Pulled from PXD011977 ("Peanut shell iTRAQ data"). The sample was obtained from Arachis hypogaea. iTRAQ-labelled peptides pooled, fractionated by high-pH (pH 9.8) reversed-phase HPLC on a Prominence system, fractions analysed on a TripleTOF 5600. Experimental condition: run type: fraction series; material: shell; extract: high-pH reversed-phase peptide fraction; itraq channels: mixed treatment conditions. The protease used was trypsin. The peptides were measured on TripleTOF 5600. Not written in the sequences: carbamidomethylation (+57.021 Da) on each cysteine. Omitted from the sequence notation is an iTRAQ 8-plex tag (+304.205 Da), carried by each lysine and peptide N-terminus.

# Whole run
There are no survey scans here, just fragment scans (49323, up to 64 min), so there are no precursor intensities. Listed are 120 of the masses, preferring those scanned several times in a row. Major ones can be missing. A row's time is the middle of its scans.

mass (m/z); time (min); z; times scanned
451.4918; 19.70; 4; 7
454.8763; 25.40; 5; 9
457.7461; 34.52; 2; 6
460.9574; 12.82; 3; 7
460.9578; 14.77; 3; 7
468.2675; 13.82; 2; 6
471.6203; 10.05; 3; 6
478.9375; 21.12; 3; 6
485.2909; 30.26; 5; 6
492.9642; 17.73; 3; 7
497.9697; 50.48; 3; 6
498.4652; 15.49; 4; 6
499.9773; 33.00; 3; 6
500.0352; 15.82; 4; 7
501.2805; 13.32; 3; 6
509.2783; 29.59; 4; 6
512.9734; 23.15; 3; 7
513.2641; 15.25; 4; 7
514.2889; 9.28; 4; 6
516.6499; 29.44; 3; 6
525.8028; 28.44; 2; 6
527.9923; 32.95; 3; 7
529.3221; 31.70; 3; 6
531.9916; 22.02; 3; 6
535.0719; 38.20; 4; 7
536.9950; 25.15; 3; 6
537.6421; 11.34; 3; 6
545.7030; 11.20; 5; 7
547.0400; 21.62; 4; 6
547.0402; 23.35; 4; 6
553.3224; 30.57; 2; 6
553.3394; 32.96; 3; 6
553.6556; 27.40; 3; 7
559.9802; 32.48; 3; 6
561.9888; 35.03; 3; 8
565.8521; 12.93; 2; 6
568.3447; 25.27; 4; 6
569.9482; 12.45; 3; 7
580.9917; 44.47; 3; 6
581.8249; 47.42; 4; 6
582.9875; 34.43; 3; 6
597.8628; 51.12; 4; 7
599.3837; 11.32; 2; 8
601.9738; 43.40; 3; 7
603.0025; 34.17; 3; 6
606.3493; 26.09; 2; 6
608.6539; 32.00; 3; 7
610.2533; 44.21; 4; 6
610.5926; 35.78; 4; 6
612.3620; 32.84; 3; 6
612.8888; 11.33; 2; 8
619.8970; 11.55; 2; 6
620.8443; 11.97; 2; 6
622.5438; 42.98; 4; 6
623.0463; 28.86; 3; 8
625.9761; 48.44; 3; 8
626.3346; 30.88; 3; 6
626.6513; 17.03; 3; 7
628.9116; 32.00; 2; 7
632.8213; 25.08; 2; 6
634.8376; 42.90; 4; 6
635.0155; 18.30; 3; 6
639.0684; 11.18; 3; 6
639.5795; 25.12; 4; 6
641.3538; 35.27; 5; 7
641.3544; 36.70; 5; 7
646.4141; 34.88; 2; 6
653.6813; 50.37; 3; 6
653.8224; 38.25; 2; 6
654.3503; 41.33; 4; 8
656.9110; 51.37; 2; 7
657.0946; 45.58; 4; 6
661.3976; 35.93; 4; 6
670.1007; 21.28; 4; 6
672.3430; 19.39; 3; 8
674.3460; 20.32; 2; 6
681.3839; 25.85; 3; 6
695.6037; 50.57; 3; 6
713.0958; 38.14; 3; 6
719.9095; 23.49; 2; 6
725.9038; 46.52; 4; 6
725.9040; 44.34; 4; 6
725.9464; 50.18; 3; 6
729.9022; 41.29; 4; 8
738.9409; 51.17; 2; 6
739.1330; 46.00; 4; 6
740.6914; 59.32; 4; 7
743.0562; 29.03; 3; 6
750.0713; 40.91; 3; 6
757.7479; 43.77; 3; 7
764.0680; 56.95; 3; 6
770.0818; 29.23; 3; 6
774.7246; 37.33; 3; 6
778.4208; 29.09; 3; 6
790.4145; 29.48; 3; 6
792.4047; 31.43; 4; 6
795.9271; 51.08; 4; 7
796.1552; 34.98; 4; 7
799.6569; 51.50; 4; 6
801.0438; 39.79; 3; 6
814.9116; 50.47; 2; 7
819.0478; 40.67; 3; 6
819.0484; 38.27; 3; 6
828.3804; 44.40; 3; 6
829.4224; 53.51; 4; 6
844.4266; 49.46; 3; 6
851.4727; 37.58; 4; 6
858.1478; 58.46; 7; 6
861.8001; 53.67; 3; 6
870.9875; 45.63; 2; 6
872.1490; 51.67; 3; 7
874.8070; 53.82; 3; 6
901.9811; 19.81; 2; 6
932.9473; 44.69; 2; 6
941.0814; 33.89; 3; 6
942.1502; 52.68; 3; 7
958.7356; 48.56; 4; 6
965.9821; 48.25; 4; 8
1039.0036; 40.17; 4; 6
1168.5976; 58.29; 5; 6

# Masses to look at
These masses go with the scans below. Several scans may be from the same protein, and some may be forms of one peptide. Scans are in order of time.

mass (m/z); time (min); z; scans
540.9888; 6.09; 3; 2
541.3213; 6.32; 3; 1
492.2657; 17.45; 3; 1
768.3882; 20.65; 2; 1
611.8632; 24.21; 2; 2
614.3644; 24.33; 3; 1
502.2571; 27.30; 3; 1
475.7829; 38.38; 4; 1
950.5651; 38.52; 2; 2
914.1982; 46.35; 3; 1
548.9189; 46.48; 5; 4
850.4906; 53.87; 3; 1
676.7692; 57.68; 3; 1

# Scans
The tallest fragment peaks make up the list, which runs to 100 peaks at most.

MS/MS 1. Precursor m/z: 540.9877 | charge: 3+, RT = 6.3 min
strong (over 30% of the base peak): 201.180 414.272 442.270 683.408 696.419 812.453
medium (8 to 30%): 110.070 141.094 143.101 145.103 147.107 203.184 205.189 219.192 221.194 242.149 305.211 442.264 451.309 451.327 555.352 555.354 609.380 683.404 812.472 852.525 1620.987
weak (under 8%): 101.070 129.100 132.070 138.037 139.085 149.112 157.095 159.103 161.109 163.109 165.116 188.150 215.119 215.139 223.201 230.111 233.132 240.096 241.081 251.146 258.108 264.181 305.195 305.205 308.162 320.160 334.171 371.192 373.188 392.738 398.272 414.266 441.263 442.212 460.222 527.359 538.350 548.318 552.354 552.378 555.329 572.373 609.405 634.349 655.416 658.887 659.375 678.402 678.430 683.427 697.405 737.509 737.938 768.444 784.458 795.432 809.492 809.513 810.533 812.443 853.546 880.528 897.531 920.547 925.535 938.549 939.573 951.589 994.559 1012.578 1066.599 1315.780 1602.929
Top candidate: HIQEISGTK (confidence 0.99)
Protein: phosphopyruvate hydratase (Ahy_B10g105156, A0A444X7E6)
Matched peaks: 101.070 imm Q, 110.070 imm H, 230.111 int. QE-28, 240.096 int. QE-18, 242.149 int. IQ, 258.108 int. QE, 305.195 y3^2, 305.211 intact tag, 371.192 int. IQE, 414.272 a1, 442.270 b1, 527.359 a2, 555.354 b2, 609.380 y3, 655.416 a3, 678.402 y4-18, 683.408 b3, 696.419 y4, 784.458 a4, 795.432 b4-17, 809.513 y5, 812.453 b4, 920.547 y6-18, 925.535 b5, 938.549 y6, 994.559 b6-18, 1012.578 b6, 1066.599 y7

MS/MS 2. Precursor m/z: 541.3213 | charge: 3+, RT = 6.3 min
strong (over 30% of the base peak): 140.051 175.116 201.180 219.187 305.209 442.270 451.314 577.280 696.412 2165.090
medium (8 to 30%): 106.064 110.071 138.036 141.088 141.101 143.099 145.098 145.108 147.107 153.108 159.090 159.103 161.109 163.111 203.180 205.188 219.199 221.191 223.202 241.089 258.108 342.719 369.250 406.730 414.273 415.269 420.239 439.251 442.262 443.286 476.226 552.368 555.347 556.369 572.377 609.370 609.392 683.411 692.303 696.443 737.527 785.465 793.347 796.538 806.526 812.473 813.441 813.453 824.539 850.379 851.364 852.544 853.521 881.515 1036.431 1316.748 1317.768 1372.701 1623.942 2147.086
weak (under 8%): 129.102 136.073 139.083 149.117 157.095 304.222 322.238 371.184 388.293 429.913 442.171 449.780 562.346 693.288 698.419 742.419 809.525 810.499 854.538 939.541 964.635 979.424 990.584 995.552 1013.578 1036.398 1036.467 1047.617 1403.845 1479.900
Top candidate: HIQEISGTK isolated at M+1 (confidence 0.99)
Protein: phosphopyruvate hydratase (Ahy_B10g105156, A0A444X7E6)
Matched peaks: 110.071 imm H, 305.209 intact tag, 406.730 b4^2, 414.273 a1, 442.270 b1, 451.314 y1, 552.368 y2, 555.347 b2, 609.392 y3, 683.411 b3, 696.412 y4, 995.552 b6-17

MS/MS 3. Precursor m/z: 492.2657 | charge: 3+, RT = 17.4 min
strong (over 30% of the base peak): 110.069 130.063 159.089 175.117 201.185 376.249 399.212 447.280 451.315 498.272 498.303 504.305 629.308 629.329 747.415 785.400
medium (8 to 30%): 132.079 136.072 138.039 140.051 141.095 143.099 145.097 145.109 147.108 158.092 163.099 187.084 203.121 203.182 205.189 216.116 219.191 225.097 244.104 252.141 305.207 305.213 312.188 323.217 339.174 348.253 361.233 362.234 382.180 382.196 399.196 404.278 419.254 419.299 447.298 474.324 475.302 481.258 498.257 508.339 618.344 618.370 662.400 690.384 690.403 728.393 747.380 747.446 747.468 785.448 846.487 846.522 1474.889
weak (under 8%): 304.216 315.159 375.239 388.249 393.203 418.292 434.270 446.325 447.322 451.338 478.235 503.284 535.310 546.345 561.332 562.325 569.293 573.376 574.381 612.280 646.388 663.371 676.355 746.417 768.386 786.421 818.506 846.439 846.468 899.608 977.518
Top candidate: AAGWGVMVSHR (confidence 0.99)
Protein: phosphopyruvate hydratase (Ahy_B10g105156, A0A444X7E6)
Matched peaks: 110.069 imm H, 158.092 y1-17, 159.089 imm W, 175.117 y1, 225.097 int. SH, 244.104 int. GW, 305.213 intact tag, 315.159 y5^2, 348.253 a1, 376.249 b1, 382.180 y3-17, 393.203 y7^2, 399.212 y3, 419.299 a2, 447.280 b2, 481.258 y4-17, 498.272 y4, 504.305 b3, 612.280 y5-17, 629.329 y5, 690.384 b4, 728.393 y6, 747.415 b5, 768.386 y7-17, 785.400 y7, 846.487 b6, 977.518 b7

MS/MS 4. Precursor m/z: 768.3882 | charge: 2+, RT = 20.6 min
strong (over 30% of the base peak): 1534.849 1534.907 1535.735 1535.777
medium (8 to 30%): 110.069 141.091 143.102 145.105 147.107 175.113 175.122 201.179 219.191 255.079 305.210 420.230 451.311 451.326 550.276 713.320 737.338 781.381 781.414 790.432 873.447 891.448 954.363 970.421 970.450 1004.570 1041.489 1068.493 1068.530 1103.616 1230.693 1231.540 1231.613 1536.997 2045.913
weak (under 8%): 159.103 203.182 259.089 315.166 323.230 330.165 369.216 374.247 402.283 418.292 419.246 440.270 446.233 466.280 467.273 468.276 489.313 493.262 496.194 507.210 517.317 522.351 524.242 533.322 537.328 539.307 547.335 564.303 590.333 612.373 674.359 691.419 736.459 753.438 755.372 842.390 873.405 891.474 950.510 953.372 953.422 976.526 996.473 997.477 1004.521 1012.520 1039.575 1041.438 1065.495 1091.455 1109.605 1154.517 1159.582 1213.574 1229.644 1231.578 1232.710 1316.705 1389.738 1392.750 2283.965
Top candidate: YATDSGIFSDR (confidence 0.90)
Protein: Aspartic proteinase Asp1 (Ahy_A08g040335, A0A445BYZ7)
Matched peaks: 175.122 y1, 305.210 intact tag, 468.276 b1, 507.210 y4-17, 524.242 y4, 539.307 b2, 612.373 a3, 781.381 y7, 997.477 y9, 1012.520 b7, 1068.493 y10, 1159.582 b8

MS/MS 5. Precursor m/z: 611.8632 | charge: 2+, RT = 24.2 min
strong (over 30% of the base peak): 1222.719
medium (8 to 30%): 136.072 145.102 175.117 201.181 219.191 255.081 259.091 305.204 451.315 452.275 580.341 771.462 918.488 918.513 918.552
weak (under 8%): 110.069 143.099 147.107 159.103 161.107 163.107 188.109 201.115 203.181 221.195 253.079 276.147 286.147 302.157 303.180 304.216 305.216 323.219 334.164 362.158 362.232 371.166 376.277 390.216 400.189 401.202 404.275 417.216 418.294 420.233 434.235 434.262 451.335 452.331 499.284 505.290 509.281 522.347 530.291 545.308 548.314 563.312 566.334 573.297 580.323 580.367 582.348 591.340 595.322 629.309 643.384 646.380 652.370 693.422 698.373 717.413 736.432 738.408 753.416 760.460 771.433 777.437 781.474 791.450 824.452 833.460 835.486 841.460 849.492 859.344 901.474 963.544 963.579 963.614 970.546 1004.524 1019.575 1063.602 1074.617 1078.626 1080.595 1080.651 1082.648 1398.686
Top candidate: FQLINQR (confidence 0.90)
Protein: Purple acid phosphatase (Ahy_A08g041228, A0A445C231)
Matched peaks: 175.117 y1, 286.147 y2-17, 303.180 y2, 400.189 y3-17, 417.216 y3, 452.275 b1, 530.291 y4, 563.312 b2-17, 580.341 b2, 643.384 y5, 693.422 b3, 771.433 y6

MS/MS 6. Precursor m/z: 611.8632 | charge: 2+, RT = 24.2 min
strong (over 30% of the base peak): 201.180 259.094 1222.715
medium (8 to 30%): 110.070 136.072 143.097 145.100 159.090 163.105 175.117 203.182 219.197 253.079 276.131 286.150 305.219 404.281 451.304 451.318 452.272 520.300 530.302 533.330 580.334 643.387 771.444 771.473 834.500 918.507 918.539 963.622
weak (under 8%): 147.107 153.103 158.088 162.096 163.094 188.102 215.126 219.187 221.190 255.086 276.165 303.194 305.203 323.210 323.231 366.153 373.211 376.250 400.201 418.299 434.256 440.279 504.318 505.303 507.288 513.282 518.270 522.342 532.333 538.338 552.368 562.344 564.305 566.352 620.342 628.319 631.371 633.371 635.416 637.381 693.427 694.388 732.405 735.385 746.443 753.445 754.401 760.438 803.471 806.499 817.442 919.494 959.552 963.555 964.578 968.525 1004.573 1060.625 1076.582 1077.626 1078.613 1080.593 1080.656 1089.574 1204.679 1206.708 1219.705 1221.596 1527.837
Same precursor as scan 5 and at about the same time. Recurring here: scan 5's b2, b3, y1, y4, y5 and y6.
Top candidate: FQLINQR (confidence 0.90)
Protein: Purple acid phosphatase (Ahy_A08g041228, A0A445C231)
Matched peaks: 175.117 y1, 286.150 y2-17, 400.201 y3-17, 513.282 y4-17, 530.302 y4, 580.334 b2, 643.387 y5, 693.427 b3, 771.444 y6, 806.499 b4, 1222.715 precursor

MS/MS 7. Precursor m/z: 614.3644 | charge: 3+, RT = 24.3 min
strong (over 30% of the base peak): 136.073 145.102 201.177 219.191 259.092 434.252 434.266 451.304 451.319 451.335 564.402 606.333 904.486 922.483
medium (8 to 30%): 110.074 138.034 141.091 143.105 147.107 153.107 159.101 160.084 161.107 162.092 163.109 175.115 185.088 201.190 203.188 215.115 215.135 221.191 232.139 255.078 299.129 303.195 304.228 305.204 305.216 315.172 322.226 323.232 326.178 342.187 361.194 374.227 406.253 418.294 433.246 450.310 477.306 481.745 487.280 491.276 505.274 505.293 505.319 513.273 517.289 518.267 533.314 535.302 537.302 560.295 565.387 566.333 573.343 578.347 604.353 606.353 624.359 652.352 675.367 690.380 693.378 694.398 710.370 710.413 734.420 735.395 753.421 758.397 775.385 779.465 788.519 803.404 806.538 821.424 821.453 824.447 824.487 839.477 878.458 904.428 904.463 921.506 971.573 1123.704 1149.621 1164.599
Top candidate: ETASQTIELIK (confidence 0.99)
Protein: tRNA-5-taurinomethyluridine 2-sulfurtransferase (Ahy_A02g009581, A0A445EHG4)
Matched peaks: 406.253 a1, 434.252 b1, 451.304 y5-18^2, 451.319 y1, 517.289 b2-18, 535.302 b2, 564.402 y2, 578.347 a3, 606.333 b3, 675.367 b4-18, 693.378 b4, 788.519 y4-18, 803.404 b5-18, 806.538 y4, 821.424 b5, 904.463 b6-18, 922.483 b6, 1164.599 b8

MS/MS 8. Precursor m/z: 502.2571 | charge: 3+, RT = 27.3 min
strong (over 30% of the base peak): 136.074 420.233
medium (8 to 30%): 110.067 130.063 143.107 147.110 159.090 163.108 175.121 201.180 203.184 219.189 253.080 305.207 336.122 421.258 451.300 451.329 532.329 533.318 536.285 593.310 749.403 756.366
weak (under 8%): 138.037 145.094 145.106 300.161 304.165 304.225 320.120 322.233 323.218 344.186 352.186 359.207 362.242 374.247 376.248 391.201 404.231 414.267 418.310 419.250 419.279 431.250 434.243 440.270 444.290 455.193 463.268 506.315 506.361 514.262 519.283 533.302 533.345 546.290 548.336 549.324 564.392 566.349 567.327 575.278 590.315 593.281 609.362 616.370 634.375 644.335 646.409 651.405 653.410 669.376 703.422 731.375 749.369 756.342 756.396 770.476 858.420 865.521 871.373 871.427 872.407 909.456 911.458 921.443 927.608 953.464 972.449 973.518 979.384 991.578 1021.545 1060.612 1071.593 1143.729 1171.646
Top candidate: DITDYGDFVR (confidence 0.99)
Protein: tRNA-5-taurinomethyluridine 2-sulfurtransferase (Ahy_A02g009581, A0A445EHG4)
Matched peaks: 136.074 imm Y, 175.121 y1, 336.122 int. DYG, 404.231 y3-17, 420.233 b1, 421.258 y3, 533.318 b2, 536.285 y4, 593.310 y5, 616.370 b3-18, 634.375 b3, 749.403 b4, 756.366 y6, 972.449 y8

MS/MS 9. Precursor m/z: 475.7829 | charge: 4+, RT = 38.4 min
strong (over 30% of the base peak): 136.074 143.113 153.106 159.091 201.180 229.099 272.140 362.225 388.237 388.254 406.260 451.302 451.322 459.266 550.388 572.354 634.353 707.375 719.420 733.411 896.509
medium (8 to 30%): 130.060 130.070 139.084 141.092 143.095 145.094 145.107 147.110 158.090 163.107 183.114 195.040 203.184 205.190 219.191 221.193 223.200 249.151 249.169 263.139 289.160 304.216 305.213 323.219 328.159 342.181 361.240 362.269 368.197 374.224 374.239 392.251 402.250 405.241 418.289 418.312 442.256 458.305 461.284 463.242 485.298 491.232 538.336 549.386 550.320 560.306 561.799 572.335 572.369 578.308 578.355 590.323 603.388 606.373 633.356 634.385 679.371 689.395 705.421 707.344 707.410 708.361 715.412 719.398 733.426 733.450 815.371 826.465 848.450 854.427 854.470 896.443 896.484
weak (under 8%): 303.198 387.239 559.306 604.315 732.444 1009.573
Top candidate: TPMVYLNNIVK (confidence 0.99)
Protein: Cysteine synthase (Ahy_A03g011429, A0A445DQT8)
Matched peaks: 136.074 imm Y, 305.213 intact tag, 406.260 b1, 451.322 y1, 485.298 b2-18, 550.388 y2, 634.353 b3, 715.412 b4-18, 733.426 b4, 896.484 b5, 1009.573 b6

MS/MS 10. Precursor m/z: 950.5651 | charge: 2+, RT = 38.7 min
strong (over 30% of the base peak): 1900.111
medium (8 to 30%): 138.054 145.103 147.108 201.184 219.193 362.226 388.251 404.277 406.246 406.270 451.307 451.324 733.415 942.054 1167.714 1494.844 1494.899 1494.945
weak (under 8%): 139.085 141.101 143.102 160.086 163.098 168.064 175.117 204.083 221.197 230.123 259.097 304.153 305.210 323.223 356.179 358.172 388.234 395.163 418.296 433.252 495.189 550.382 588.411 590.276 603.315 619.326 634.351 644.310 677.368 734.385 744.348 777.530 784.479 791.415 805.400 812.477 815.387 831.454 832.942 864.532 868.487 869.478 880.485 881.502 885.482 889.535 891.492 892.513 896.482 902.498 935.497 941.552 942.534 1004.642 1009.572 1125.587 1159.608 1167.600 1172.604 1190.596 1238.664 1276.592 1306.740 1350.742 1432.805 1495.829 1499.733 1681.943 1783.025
The same neutral mass as scan 9, in a different charge state and at about the same time. The peaks in common include scan 9's b3, b4, b5, b6, y1 and y2.
Top candidate: TPMVYLNNIVK (confidence 0.99)
Protein: Cysteine synthase (Ahy_A03g011429, A0A445DQT8)
Matched peaks: 305.210 intact tag, 451.324 y1, 550.382 y2, 634.351 b3, 733.415 b4, 868.487 a5, 896.482 b5, 941.552 precursor-18^2, 942.054 precursor-17^2, 1004.642 y6, 1009.572 b6, 1167.714 y7, 1350.742 b9, 1432.805 b10-17, 1494.844 y10, 1900.111 precursor

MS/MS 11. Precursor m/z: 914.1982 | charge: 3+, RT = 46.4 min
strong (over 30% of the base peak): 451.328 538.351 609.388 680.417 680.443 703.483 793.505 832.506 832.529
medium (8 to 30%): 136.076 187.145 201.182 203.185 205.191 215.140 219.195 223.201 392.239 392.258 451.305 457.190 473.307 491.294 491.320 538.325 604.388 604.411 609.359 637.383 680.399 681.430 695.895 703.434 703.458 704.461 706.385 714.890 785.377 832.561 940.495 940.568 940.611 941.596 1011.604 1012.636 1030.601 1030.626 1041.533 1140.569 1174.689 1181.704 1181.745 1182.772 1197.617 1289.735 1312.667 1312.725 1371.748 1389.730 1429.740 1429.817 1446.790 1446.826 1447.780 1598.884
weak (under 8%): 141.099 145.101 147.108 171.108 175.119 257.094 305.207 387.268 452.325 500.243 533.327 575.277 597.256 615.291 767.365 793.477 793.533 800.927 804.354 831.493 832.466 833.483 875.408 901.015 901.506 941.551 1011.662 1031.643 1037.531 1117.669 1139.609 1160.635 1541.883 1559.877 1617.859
Top candidate: SVLVEPTSGNTGIGLAFIAASK (confidence 0.99)
Protein: Cysteine synthase (Ahy_A03g011429, A0A445DQT8)
Matched peaks: 392.239 b1, 473.307 b2-18, 491.320 b2, 538.351 y2, 604.388 b3, 609.388 y3, 680.417 y4, 703.458 b4, 793.505 y5, 832.506 b5, 940.568 y6, 1011.604 y7, 1030.601 b7, 1181.704 y9, 1371.748 b11-18, 1389.730 b11, 1429.740 b12-17, 1446.790 b12, 1559.877 b13, 1598.884 b14-18

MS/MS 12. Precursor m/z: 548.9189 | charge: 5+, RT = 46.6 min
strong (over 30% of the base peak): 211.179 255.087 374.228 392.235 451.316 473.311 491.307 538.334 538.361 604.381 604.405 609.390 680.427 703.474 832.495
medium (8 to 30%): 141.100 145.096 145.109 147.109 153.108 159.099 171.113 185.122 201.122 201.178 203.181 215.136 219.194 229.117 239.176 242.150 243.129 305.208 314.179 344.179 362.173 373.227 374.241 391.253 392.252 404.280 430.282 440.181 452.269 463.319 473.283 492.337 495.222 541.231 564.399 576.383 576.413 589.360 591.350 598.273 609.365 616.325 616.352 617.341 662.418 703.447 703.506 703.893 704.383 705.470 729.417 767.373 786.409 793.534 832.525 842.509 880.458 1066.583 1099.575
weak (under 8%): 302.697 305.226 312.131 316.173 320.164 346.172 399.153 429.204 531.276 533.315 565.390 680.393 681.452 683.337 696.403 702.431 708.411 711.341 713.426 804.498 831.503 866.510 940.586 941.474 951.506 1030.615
The same neutral mass as scan 11, in a different charge state and at about the same time. The peaks in common include scan 11's b2, b4, b5, b7, y2, y3, y4 and y6.
Top candidate: SVLVEPTSGNTGIGLAFIAASK (confidence 0.90)
Protein: Cysteine synthase (Ahy_A03g011429, A0A445DQT8)
Matched peaks: 242.150 int. GLA, 392.252 b1, 451.316 y1, 463.319 a2, 473.311 b2-18, 491.307 b2, 538.361 y2, 576.413 a3, 604.405 b3, 609.390 y3, 662.418 y4-18, 680.427 y4, 703.474 b4, 832.495 b5, 940.586 y6, 1030.615 b7

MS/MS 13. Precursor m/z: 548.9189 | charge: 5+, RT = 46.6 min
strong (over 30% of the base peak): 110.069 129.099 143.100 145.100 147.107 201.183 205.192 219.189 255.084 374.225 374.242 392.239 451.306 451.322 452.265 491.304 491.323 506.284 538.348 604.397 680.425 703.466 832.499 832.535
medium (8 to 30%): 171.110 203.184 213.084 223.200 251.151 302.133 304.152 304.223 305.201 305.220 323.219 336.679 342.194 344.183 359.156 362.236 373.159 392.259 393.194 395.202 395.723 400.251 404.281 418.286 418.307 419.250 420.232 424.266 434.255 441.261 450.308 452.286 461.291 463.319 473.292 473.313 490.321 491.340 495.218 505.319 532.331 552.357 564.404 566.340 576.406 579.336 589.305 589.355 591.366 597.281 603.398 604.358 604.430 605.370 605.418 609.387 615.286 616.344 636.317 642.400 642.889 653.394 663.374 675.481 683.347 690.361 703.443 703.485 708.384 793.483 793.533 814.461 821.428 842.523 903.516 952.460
Same precursor as scan 12 and at about the same time. The peaks in common include that scan's b2, b3, b4, b5, y1, y2, y3 and y4.
Top candidate: SVLVEPTSGNTGIGLAFIAASK (confidence 0.90)
Protein: Cysteine synthase (Ahy_A03g011429, A0A445DQT8)
Matched peaks: 305.201 y3^2, 392.239 b1, 451.322 y1, 463.319 a2, 491.304 b2, 538.348 y2, 576.406 a3, 591.366 y9^2, 604.397 b3, 609.387 y3, 680.425 y4, 703.466 b4, 832.499 b5

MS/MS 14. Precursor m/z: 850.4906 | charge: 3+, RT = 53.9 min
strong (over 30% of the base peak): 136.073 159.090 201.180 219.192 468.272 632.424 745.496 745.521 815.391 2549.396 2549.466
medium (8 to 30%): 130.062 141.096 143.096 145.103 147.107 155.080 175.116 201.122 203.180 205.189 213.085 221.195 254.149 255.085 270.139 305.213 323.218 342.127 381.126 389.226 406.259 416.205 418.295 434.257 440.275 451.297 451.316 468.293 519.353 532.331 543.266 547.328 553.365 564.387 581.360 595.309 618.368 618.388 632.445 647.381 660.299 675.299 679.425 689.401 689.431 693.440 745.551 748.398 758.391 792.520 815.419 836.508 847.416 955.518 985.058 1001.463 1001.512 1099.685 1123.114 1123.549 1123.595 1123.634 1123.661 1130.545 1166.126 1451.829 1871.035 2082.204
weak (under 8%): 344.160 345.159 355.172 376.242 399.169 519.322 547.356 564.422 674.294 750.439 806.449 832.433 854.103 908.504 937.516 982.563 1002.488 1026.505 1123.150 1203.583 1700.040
Top candidate: YLSTVLFQSIREEVEK (confidence 0.90)
Protein: Cysteine synthase (Ahy_A03g011429, A0A445DQT8)
Matched peaks: 136.073 imm Y, 305.213 intact tag, 440.275 a1, 451.316 y1, 468.272 b1, 553.365 a2, 581.360 b2, 647.381 y8^2, 679.425 y3, 937.516 y5, 985.058 y14^2, 1871.035 b13, 2082.204 y15

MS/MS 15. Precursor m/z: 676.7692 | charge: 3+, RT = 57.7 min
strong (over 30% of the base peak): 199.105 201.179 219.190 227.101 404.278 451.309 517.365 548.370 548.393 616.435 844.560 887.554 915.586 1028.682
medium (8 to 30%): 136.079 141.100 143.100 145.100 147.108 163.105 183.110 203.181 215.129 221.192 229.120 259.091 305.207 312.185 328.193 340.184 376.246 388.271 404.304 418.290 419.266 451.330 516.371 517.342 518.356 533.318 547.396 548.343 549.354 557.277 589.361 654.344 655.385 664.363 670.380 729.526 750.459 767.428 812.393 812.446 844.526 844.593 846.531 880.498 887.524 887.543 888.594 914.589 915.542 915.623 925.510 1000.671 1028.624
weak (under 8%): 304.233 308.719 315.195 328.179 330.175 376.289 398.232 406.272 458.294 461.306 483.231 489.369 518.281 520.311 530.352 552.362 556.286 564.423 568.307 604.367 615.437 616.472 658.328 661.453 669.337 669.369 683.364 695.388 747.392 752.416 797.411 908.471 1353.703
Top candidate: VIVLDALLPEIPK (confidence 0.99)
Protein: O-methyltransferase domain-containing protein (Ahy_B10g106469, A0A444XAY6)
Matched peaks: 376.289 a1, 404.278 b1, 451.309 y1, 489.369 a2, 517.365 b2, 548.370 y2, 616.435 b3, 661.453 y3, 729.526 b4, 844.560 b5, 887.554 y5, 915.586 b6, 1000.671 a7, 1028.682 b7

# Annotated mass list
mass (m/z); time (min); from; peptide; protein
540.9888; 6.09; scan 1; HIQEISGTK; phosphopyruvate hydratase (A0A444X7E6)
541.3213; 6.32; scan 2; HIQEISGTK isolated at M+1; phosphopyruvate hydratase (A0A444X7E6)
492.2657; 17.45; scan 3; AAGWGVMVSHR; phosphopyruvate hydratase (A0A444X7E6)
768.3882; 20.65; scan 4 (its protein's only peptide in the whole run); YATDSGIFSDR; Aspartic proteinase Asp1 (A0A445BYZ7) (rests on one peptide)
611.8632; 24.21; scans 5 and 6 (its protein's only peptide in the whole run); FQLINQR; Purple acid phosphatase (A0A445C231) (rests on one peptide)
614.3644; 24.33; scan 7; ETASQTIELIK; tRNA-5-taurinomethyluridine 2-sulfurtransferase (A0A445EHG4)
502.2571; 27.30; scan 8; DITDYGDFVR; tRNA-5-taurinomethyluridine 2-sulfurtransferase (A0A445EHG4)
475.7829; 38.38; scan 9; TPMVYLNNIVK; Cysteine synthase (A0A445DQT8)
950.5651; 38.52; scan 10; TPMVYLNNIVK; Cysteine synthase (A0A445DQT8)
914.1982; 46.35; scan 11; SVLVEPTSGNTGIGLAFIAASK; Cysteine synthase (A0A445DQT8)
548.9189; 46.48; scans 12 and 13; SVLVEPTSGNTGIGLAFIAASK; Cysteine synthase (A0A445DQT8)
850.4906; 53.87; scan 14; YLSTVLFQSIREEVEK; Cysteine synthase (A0A445DQT8)
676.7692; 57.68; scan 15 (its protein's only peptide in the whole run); VIVLDALLPEIPK; O-methyltransferase domain-containing protein (A0A444XAY6) (rests on one peptide)

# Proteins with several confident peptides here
- Scans 1, 2 and 3: 2 peptides of phosphopyruvate hydratase (Ahy_B10g105156, A0A444X7E6). These scans cover residues 191-199 and 422-432 of its 490 residues.
- Scans 7 and 8: 2 peptides of tRNA-5-taurinomethyluridine 2-sulfurtransferase (Ahy_A02g009581, A0A445EHG4). These scans cover residues 169-179 and 744-753 of its 1442 residues.
- Scans 9, 10, 11, 12, 13 and 14: 3 peptides of Cysteine synthase (Ahy_A03g011429, A0A445DQT8). These scans cover residues 102-112, 154-175 and 388-403 of its 408 residues.